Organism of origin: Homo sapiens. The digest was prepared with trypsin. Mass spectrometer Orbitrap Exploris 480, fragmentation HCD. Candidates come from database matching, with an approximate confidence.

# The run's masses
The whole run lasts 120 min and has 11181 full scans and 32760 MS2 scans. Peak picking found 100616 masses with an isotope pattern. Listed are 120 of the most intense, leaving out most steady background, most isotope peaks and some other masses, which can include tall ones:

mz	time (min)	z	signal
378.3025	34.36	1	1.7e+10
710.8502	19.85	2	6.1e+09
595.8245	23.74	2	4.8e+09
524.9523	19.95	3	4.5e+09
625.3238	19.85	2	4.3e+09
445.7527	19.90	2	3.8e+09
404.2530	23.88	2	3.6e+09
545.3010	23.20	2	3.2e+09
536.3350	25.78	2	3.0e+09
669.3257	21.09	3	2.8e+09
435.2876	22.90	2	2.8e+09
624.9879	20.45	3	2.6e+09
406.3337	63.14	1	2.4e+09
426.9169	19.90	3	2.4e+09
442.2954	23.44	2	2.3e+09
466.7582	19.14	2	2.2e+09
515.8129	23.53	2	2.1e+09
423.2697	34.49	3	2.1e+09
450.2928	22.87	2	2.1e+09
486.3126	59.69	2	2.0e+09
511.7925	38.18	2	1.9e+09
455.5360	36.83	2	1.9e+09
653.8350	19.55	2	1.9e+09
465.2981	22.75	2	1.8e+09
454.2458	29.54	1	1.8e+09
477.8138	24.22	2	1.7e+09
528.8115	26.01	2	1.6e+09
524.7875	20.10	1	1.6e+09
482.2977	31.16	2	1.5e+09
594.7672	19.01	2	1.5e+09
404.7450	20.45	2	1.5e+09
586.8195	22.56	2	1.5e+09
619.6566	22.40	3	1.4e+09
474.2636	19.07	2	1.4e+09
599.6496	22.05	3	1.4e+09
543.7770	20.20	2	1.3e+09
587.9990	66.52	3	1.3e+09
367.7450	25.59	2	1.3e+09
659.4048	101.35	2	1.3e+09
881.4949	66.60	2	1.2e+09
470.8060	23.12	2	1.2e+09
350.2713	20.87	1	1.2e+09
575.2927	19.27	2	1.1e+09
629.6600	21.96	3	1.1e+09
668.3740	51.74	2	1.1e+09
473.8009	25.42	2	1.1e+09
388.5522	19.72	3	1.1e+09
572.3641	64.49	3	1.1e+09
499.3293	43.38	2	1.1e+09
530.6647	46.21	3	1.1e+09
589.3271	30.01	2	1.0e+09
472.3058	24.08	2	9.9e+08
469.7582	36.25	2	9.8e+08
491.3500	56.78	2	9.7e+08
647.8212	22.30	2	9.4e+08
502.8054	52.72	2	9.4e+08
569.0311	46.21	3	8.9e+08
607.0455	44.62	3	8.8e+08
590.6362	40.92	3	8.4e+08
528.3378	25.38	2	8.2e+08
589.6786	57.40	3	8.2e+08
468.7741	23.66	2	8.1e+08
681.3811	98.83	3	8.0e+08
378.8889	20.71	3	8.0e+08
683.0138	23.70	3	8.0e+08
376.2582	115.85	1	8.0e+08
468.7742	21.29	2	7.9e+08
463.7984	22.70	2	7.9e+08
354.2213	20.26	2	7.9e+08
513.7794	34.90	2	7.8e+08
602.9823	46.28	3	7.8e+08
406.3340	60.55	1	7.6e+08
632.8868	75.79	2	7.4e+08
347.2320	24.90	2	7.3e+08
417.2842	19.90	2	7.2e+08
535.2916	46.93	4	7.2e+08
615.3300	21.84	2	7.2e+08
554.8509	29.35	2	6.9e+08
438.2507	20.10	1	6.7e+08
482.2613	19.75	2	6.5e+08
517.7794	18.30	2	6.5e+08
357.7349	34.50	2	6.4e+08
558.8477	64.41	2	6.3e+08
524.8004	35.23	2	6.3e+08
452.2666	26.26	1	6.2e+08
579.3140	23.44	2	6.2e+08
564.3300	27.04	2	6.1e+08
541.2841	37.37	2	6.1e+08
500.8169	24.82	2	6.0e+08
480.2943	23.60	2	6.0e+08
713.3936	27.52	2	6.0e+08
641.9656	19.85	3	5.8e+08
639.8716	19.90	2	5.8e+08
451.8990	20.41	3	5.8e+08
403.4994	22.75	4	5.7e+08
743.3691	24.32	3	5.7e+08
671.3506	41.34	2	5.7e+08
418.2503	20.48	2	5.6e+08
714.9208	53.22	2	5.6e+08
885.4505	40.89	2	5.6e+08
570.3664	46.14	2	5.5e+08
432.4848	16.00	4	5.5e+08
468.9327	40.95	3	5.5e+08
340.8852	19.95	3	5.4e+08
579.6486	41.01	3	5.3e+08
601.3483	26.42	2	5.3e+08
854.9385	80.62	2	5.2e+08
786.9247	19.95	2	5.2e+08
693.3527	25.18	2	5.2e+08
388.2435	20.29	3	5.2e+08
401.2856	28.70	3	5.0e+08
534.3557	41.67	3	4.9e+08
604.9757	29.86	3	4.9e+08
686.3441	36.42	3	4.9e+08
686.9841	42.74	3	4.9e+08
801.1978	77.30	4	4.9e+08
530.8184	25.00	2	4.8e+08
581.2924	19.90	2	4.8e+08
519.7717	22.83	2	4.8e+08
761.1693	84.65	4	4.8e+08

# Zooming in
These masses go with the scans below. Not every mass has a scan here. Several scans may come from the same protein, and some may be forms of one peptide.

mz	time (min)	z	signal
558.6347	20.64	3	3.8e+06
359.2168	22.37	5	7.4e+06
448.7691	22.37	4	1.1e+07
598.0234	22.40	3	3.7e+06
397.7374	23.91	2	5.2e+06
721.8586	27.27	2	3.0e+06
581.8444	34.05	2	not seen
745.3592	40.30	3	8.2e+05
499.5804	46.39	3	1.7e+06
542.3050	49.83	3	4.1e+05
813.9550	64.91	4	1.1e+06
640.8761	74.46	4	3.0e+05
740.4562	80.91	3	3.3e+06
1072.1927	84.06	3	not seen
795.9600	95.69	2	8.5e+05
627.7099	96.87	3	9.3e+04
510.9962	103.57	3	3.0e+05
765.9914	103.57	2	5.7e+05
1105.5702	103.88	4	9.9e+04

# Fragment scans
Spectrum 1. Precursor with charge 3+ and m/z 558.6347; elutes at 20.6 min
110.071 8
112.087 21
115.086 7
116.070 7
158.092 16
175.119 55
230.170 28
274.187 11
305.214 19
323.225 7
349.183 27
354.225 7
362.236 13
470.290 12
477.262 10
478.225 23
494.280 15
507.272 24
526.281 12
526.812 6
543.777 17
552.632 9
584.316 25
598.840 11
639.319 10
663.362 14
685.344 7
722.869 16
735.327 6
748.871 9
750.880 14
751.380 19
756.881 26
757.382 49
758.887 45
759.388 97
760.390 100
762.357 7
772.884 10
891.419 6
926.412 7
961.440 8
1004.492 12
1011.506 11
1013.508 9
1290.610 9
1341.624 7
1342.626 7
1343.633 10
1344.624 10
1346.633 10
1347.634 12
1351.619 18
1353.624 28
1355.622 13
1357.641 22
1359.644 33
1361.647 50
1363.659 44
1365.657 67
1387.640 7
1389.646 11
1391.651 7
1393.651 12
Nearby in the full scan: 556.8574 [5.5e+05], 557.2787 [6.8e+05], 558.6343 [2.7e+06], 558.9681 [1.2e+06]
Peptide call: [TMTpro]-SDK[TMTpro]QEESSR
Conf.: very strong, 99%
Next best: none in contention
Peak assignments:
immonium R-NH3 112.087
y1-NH3 158.092
y1 175.119
cleaved tag 305.214
y3 349.183
b3^2+ 470.290
y4 478.225
b2 507.272
precursor-H2O^3+ 552.632
y7^2+ 584.316
b5^2+ 598.840
b6^2+ 663.362
y6 735.327

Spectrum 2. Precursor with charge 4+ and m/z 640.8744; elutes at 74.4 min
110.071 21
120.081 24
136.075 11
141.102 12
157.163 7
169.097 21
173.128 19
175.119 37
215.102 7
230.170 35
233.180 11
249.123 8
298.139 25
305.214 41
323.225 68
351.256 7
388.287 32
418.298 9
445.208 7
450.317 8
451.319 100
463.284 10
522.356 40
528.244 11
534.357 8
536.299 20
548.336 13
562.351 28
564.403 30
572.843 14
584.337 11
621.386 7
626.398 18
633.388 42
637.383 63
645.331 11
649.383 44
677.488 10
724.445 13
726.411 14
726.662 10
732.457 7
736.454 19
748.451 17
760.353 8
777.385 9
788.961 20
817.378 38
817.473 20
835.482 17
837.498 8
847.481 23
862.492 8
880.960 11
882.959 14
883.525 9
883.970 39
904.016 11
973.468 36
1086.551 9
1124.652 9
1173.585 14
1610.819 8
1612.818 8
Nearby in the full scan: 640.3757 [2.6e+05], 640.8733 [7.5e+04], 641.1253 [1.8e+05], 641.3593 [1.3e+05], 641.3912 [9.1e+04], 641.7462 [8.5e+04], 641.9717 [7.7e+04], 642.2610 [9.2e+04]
Peptide call: [TMTpro]-TGVAVN[Deamidated]K[TMTpro]PAEFTVDAK[TMTpro]
Conf.: very strong, 99%
Next best: none in contention
Peak assignments:
immonium F 120.081
int PAE 298.139
cleaved tag 305.214
int PAEF 445.208
y1 451.319
b2 463.284
y2 522.356
a3 534.357
b3 562.351
b4 633.388
y3 637.383
b9^2+ 724.445
b5 732.457
y4 736.454
b10^2+ 788.961
y5 837.498
b6 847.481
b11^2+ 862.492
b12-H2O^2+ 904.016

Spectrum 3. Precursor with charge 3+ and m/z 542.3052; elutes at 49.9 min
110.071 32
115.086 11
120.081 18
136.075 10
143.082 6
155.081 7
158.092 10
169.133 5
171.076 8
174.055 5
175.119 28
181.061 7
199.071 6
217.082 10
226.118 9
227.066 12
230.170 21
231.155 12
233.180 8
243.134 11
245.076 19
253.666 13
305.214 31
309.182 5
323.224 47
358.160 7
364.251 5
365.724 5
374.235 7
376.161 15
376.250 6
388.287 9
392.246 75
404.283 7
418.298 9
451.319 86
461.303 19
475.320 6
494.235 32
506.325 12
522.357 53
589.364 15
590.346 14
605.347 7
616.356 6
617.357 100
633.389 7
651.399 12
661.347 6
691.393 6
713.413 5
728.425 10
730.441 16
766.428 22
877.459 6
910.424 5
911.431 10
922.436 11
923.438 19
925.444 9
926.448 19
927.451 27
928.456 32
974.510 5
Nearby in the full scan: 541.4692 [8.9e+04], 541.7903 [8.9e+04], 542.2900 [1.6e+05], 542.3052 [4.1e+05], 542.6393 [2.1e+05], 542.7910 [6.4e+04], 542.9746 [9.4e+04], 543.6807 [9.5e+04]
Peptide call: [TMTpro]-SPQLEDEAK[TMTpro]
Conf.: very strong, 99%
Next best: none in contention
Peak assignments:
cleaved tag 305.214
int LED 358.160
a1 364.251
b1 392.246
y1 451.319
a2 461.303
y2 522.357
a3 589.364
b3 617.357
y3-H2O 633.389
y3 651.399
b4-NH3 713.413
b4 730.441
y4 766.428
y5-H2O 877.459
b6 974.510

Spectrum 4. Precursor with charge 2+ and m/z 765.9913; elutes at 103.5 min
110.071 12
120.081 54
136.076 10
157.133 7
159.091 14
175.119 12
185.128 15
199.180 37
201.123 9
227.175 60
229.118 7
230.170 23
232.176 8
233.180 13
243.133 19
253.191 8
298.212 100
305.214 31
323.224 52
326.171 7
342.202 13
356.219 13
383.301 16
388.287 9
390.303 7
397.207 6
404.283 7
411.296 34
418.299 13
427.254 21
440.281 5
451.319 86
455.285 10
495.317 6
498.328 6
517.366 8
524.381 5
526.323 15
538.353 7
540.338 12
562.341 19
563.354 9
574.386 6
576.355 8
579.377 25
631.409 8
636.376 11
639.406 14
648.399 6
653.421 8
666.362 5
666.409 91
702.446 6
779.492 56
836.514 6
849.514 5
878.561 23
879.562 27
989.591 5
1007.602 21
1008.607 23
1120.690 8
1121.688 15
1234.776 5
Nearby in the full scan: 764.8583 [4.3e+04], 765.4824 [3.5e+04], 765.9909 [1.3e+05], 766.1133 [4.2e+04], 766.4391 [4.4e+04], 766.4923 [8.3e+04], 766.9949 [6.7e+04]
Peptide call: LIALLEVLSQK[TMTpro]
Conf.: very strong, 99%
Next best: none in contention
Peak assignments:
int IA-CO 157.133
int IA 185.128
a2 199.180
int LS 201.123
b2 227.175
int EV 229.118
int LE 243.133
b3 298.212
cleaved tag 305.214
int LEV 342.202
int LLE 356.219
a4 383.301
b4 411.296
int ALLE 427.254
y1 451.319
int LLEV 455.285
b5 524.381
y2 579.377
y3-H2O 648.399
b6 653.421
y3 666.409
y4 779.492
y5 878.561
y6-H2O 989.591
y6 1007.602
y6 M+1 1008.607
y7 1120.690

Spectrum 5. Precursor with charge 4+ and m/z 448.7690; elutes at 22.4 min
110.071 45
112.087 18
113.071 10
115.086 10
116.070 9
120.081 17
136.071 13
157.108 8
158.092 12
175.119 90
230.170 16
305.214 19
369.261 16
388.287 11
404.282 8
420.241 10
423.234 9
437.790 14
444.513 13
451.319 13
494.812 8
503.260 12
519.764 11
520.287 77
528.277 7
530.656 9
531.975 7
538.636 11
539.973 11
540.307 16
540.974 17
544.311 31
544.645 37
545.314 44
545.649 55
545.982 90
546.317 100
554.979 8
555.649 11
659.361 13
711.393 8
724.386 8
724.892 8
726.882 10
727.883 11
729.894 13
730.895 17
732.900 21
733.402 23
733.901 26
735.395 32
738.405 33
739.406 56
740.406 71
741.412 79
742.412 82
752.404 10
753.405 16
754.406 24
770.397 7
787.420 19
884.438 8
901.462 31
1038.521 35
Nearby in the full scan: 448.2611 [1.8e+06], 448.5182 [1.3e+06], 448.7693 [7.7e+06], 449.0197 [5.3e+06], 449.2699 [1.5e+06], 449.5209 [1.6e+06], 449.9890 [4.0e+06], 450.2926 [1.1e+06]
Peptide call: [TMTpro]-K[TMTpro]HNQRPTFR
Conf.: very strong, 99%
Next best: none in contention
Peak assignments:
immonium H 110.071
immonium R-NH3 112.087
immonium F 120.081
y1-H2O 157.108
y1-NH3 158.092
y1 175.119
cleaved tag 305.214
b1^2+ 369.261
y3 423.234
b2^2+ 437.790
precursor-NH3^4+ 444.513
b3^2+ 494.812
y4-NH3 503.260
y8-NH3^2+ 519.764
y4 520.287
y8^2+ 528.277
y5-NH3 659.361
y6-NH3 787.420
y7-NH3 901.462
y8-NH3 1038.521

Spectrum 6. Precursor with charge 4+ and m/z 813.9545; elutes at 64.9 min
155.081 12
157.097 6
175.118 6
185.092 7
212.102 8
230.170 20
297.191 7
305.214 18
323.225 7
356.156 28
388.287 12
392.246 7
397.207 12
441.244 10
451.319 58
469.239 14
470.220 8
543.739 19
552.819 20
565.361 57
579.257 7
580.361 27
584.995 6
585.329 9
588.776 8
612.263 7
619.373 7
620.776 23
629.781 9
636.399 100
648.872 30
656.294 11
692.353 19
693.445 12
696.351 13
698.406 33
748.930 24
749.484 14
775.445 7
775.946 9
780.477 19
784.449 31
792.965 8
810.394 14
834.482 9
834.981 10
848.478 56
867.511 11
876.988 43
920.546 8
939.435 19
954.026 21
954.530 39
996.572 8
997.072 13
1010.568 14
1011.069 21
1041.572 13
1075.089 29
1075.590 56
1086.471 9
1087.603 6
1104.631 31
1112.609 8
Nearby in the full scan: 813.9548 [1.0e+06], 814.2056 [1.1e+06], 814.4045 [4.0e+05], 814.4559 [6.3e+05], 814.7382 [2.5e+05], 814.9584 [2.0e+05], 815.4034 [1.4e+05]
Peptide call: unidentified

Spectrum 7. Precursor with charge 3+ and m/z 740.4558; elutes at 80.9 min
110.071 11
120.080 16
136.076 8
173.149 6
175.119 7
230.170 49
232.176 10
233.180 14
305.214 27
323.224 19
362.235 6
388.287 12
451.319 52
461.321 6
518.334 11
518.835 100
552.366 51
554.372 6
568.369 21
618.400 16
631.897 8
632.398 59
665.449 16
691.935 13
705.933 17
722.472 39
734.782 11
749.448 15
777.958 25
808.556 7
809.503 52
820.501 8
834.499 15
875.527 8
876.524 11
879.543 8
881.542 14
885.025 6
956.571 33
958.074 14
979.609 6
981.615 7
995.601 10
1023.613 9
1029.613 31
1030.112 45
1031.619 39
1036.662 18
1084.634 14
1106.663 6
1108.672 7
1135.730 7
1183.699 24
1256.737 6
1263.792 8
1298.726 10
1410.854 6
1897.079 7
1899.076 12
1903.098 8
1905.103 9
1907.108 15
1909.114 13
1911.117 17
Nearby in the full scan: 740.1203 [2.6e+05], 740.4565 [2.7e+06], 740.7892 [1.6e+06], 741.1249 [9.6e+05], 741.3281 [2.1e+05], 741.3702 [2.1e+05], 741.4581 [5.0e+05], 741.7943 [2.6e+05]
Peptide call: no confident match

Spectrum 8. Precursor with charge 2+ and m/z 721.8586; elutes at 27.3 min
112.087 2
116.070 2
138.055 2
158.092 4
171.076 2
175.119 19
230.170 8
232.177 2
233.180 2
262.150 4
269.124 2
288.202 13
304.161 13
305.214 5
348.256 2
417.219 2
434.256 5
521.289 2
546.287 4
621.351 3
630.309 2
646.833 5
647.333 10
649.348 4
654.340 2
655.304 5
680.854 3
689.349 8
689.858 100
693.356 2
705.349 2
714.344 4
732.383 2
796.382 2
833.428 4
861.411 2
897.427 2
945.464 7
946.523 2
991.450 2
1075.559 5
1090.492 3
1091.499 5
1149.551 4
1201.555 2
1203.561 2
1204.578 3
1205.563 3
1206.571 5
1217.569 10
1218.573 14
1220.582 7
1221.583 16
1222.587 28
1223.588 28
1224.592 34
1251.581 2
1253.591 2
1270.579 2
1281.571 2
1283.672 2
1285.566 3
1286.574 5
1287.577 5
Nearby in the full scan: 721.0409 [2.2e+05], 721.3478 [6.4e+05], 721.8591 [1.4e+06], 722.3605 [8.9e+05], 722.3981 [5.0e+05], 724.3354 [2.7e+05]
Peptide call: [TMTpro]-ESQM[Oxidation]TIEER
Conf.: very strong, 99%
Next best: none in contention
Peak assignments:
immonium R-NH3 112.087
y1-NH3 158.092
y1 175.119
y2 304.161
cleaved tag 305.214
b1 434.256
b2 521.289
y4 546.287
a3 621.351
y5-NH3 630.309
y5 647.333
b3 649.348
precursor-CH4SO^2+ 689.858
b4-CH4SO 732.383
b4 796.382
b5-CH4SO 833.428
b5 897.427
y8-CH4SO 945.464
y8-H2O 991.450
b7-CH4SO 1075.559
b8-NH3 1251.581

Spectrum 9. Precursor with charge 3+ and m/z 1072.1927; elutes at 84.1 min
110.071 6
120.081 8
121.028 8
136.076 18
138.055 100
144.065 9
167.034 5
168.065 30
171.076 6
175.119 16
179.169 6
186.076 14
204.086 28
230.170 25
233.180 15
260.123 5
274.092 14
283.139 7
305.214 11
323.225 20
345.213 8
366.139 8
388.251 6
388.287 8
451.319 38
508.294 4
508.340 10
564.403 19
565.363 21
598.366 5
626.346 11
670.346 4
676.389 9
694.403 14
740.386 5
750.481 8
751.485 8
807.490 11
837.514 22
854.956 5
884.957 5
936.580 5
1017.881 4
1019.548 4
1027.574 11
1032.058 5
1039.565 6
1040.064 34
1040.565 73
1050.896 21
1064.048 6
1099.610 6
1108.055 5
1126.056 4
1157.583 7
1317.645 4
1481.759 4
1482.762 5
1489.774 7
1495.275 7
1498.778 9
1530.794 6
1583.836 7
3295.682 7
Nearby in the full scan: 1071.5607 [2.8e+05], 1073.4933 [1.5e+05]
Peptide call: not identified

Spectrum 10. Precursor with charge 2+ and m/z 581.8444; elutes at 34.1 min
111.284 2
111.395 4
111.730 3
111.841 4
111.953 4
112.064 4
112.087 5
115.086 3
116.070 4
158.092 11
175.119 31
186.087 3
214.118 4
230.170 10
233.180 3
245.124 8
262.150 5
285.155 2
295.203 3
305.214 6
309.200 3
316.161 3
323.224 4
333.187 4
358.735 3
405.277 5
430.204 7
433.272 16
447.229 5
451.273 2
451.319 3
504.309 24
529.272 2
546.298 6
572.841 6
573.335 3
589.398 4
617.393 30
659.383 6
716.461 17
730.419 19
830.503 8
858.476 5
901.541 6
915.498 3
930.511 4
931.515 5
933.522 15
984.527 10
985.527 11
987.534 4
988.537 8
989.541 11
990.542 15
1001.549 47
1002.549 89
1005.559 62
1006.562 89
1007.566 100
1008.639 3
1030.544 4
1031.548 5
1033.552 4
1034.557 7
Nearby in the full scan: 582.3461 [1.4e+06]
Peptide call: [TMTpro]-QAIVNASR
Conf.: very strong, 99%
Next best: none in contention
Peak assignments:
immonium R-NH3 112.087
y1-NH3 158.092
y1 175.119
y2-NH3 245.124
y2 262.150
int VNA 285.155
cleaved tag 305.214
y3-NH3 316.161
y3 333.187
a1 405.277
y4-NH3 430.204
b1 433.272
y4 447.229
b2 504.309
y5-NH3 529.272
y5 546.298
precursor-H2O^2+ 572.841
precursor-NH3^2+ 573.335
a3 589.398
b3 617.393
y6 659.383
b4 716.461
y7 730.419
b5 830.503
b6 901.541

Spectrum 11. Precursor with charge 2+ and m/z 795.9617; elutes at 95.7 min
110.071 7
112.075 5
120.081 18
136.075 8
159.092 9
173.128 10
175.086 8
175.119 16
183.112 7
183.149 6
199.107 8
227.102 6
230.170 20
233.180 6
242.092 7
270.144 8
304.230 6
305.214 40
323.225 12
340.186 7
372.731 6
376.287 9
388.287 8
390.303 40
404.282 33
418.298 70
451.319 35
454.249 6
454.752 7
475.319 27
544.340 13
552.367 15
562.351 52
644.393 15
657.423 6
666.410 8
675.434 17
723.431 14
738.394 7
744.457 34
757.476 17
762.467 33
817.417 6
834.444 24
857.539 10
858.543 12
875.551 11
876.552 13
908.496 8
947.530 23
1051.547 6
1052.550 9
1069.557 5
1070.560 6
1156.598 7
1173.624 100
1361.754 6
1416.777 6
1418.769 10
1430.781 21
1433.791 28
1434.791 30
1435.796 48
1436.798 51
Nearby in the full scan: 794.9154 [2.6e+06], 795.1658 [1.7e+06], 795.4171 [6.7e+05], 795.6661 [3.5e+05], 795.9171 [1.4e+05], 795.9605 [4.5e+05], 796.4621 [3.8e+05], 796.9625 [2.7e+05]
Peptide call: [TMTpro]-LPQ[Deamidated]LPITNFSR
Conf.: weak, 55%
Next best: other [weak, 45%]
Peak assignments:
immonium F 120.081
y1 175.119
cleaved tag 305.214
int PQ[Deamidated]L 340.186
a1 390.303
b1 418.298
b3 644.393
b4 757.476
y7-NH3 817.417
y7 834.444
y8 947.530
y10-NH3 1156.598
y10 1173.624

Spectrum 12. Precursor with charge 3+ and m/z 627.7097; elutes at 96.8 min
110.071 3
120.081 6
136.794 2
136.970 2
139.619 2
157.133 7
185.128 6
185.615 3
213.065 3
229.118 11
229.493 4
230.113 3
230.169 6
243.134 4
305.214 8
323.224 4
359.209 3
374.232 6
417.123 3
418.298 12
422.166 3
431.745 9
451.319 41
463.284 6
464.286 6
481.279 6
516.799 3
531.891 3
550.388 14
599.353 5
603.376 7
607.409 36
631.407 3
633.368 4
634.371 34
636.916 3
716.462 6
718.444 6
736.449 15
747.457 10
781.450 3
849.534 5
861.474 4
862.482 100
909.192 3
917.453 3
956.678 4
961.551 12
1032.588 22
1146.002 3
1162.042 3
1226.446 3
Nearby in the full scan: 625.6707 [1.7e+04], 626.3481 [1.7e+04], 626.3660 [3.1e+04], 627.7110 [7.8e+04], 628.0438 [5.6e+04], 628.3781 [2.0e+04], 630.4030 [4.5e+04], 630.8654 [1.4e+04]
Peptide call: [TMTpro]-LSEIDVALEGVK[TMTpro]
Conf.: very strong, 99%
Next best: none in contention
Peak assignments:
int AL-CO 157.133
int AL 185.128
int ID 229.118
int EI 243.134
cleaved tag 305.214
b1 418.298
y1 451.319
y2 550.388
y3 607.409
b3 634.371
y4-H2O 718.444
y4 736.449
b4 747.457
y5 849.534
b5 862.482
b6 961.551
b7 1032.588

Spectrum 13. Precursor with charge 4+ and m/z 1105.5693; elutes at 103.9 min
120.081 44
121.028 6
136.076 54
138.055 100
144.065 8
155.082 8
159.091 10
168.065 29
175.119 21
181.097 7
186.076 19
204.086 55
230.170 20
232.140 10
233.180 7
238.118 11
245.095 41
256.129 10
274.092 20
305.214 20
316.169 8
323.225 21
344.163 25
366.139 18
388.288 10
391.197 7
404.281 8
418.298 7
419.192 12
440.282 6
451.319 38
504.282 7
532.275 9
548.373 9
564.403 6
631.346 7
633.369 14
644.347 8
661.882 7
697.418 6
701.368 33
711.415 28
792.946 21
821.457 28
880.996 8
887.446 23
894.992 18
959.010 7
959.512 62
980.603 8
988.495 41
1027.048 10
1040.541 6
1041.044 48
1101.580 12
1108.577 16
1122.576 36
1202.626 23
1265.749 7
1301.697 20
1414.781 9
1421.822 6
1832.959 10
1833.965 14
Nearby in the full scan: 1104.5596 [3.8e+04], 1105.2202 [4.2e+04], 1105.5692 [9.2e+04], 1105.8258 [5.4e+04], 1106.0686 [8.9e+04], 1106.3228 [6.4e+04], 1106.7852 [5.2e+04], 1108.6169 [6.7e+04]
Peptide call: [TMTpro]-QK[TMTpro]DLGDGVYGFEYYPM[Oxidation]VPGTYIVTITWGGQNIGR
Conf.: very strong, 99%
Next best: none in contention
Peak assignments:
immonium F 120.081
immonium Y 136.076
int PG 155.082
immonium W 159.091
y1 175.119
y2 232.140
int PGT-H2O 238.118
int PM[Oxidation] 245.095
int PGT 256.129
cleaved tag 305.214
int PM[Oxidation]V 344.163
int PGTY 419.192
int PGTYI 532.275
int PGTYIV 631.346
b6^2+ 633.369
y6 644.347
b7^2+ 661.882
y7 701.368
b8^2+ 711.415
b9^2+ 792.946
b10^2+ 821.457
y8 887.446
b11^2+ 894.992
b12^2+ 959.512
b3 980.603
y9 988.495
b13^2+ 1041.044
y10 1101.580
b14^2+ 1122.576
y11 1202.626
y12 1301.697
y13 1414.781
b8 1421.822
y17 1832.959
y17 M+1 1833.965

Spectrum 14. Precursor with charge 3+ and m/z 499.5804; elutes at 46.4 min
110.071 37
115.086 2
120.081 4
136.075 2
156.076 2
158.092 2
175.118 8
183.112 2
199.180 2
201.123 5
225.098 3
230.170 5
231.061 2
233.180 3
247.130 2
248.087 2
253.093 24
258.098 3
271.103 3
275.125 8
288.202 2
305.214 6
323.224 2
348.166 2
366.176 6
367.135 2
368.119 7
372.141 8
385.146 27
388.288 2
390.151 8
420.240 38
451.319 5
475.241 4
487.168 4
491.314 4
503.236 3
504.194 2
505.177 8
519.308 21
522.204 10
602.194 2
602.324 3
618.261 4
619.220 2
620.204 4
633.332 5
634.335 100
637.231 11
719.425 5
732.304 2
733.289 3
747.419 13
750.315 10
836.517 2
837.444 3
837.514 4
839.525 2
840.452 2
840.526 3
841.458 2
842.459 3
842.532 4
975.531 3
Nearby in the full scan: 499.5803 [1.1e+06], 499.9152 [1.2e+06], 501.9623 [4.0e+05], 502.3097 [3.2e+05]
Peptide call: [TMTpro]-DVDIIDHHDN
Conf.: very strong, 99%
Next best: none in contention
Peak assignments:
immonium H 110.071
y2-NH3 231.061
int HH-CO 247.130
y2 248.087
y4-NH3^2+ 253.093
int HH 275.125
cleaved tag 305.214
int IDH 366.176
y3-H2O 367.135
y3-NH3 368.119
y3 385.146
int DHH 390.151
b1 420.240
a2 491.314
int IDHH 503.236
y4-H2O 504.194
y4-NH3 505.177
b2 519.308
y4 522.204
y5-H2O 619.220
y5-NH3 620.204
b3 634.335
y5 637.231
a4 719.425
y6-H2O 732.304
y6-NH3 733.289
b4 747.419
y6 750.315
b6 975.531

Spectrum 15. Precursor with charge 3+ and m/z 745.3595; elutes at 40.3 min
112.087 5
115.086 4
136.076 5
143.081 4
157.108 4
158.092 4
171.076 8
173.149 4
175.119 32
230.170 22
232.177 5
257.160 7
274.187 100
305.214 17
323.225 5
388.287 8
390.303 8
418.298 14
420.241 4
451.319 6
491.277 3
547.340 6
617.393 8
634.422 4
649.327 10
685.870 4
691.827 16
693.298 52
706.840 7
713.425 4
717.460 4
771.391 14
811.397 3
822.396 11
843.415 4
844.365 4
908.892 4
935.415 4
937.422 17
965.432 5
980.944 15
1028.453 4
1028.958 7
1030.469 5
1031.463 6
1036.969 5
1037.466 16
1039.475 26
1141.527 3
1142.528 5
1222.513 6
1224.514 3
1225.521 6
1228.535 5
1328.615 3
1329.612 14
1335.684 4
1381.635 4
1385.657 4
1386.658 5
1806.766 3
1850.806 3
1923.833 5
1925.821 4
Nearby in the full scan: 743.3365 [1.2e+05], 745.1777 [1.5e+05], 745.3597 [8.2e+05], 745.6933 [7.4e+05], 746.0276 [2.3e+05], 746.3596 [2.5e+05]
Peptide call: [TMTpro]-IEC[Carbamidomethyl]DDK[TMTpro]GDGSC[Carbamidomethyl]DVR
Conf.: very strong, 99%
Next best: none in contention
Peak assignments:
immonium R-NH3 112.087
y1-H2O 157.108
y1-NH3 158.092
y1 175.119
y2-NH3 257.160
y2 274.187
cleaved tag 305.214
a1 390.303
b1 418.298
b2 547.340
y9^2+ 649.327
y6 693.298
y10^2+ 706.840
b8^2+ 771.391
b4 822.396
b10^2+ 843.415
y12^2+ 844.365
y13^2+ 908.892
b5 937.422
b12^2+ 980.944

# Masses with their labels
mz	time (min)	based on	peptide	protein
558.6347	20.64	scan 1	[TMTpro]-SDK[TMTpro]QEESSR	SVIL
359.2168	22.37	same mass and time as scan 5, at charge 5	[TMTpro]-K[TMTpro]HNQRPTFR	FLNA
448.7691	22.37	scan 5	[TMTpro]-K[TMTpro]HNQRPTFR	FLNA
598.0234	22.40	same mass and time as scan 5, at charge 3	[TMTpro]-K[TMTpro]HNQRPTFR	FLNA
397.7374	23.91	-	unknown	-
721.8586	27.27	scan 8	[TMTpro]-ESQM[Oxidation]TIEER	SVIL
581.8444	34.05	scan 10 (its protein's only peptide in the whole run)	[TMTpro]-QAIVNASR	CPNE3 (rests on one peptide)
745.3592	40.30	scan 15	[TMTpro]-IEC[Carbamidomethyl]DDK[TMTpro]GDGSC[Carbamidomethyl]DVR	FLNA (or a close relative)
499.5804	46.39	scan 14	[TMTpro]-DVDIIDHHDN	FLNA
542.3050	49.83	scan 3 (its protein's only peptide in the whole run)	[TMTpro]-SPQLEDEAK[TMTpro]	PENK (rests on one peptide)
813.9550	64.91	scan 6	unknown	-
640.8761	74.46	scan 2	[TMTpro]-TGVAVN[Deamidated]K[TMTpro]PAEFTVDAK[TMTpro]	FLNA
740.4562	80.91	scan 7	unknown	-
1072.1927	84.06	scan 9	unknown	-
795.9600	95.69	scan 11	[TMTpro]-LPQ[Deamidated]LPITNFSR (uncertain)	FLNA, if the peptide is right
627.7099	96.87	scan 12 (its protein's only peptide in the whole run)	[TMTpro]-LSEIDVALEGVK[TMTpro]	EFHD1 (rests on one peptide)
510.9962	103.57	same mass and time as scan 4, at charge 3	LIALLEVLSQK[TMTpro]	FLNA (or a close relative)
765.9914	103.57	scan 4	LIALLEVLSQK[TMTpro]	FLNA (or a close relative)
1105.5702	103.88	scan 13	[TMTpro]-QK[TMTpro]DLGDGVYGFEYYPM[Oxidation]VPGTYIVTITWGGQNIGR	FLNA

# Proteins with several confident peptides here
- Scans 1 and 8: 2 peptides of Supervillin (SVIL, O95425). These scans cover residues 153-161 and 1179-1187 of its 2214 residues.
- Scans 2, 4, 5, 13, 14 and 15: 6 peptides of Filamin-A (FLNA, P21333). These scans cover residues 77-87, 92-100, 530-563, 621-634, 685-700 and 922-931 of its 2647 residues. 2 of the peptides could also come from a close relative. Scan 11 may belong here too.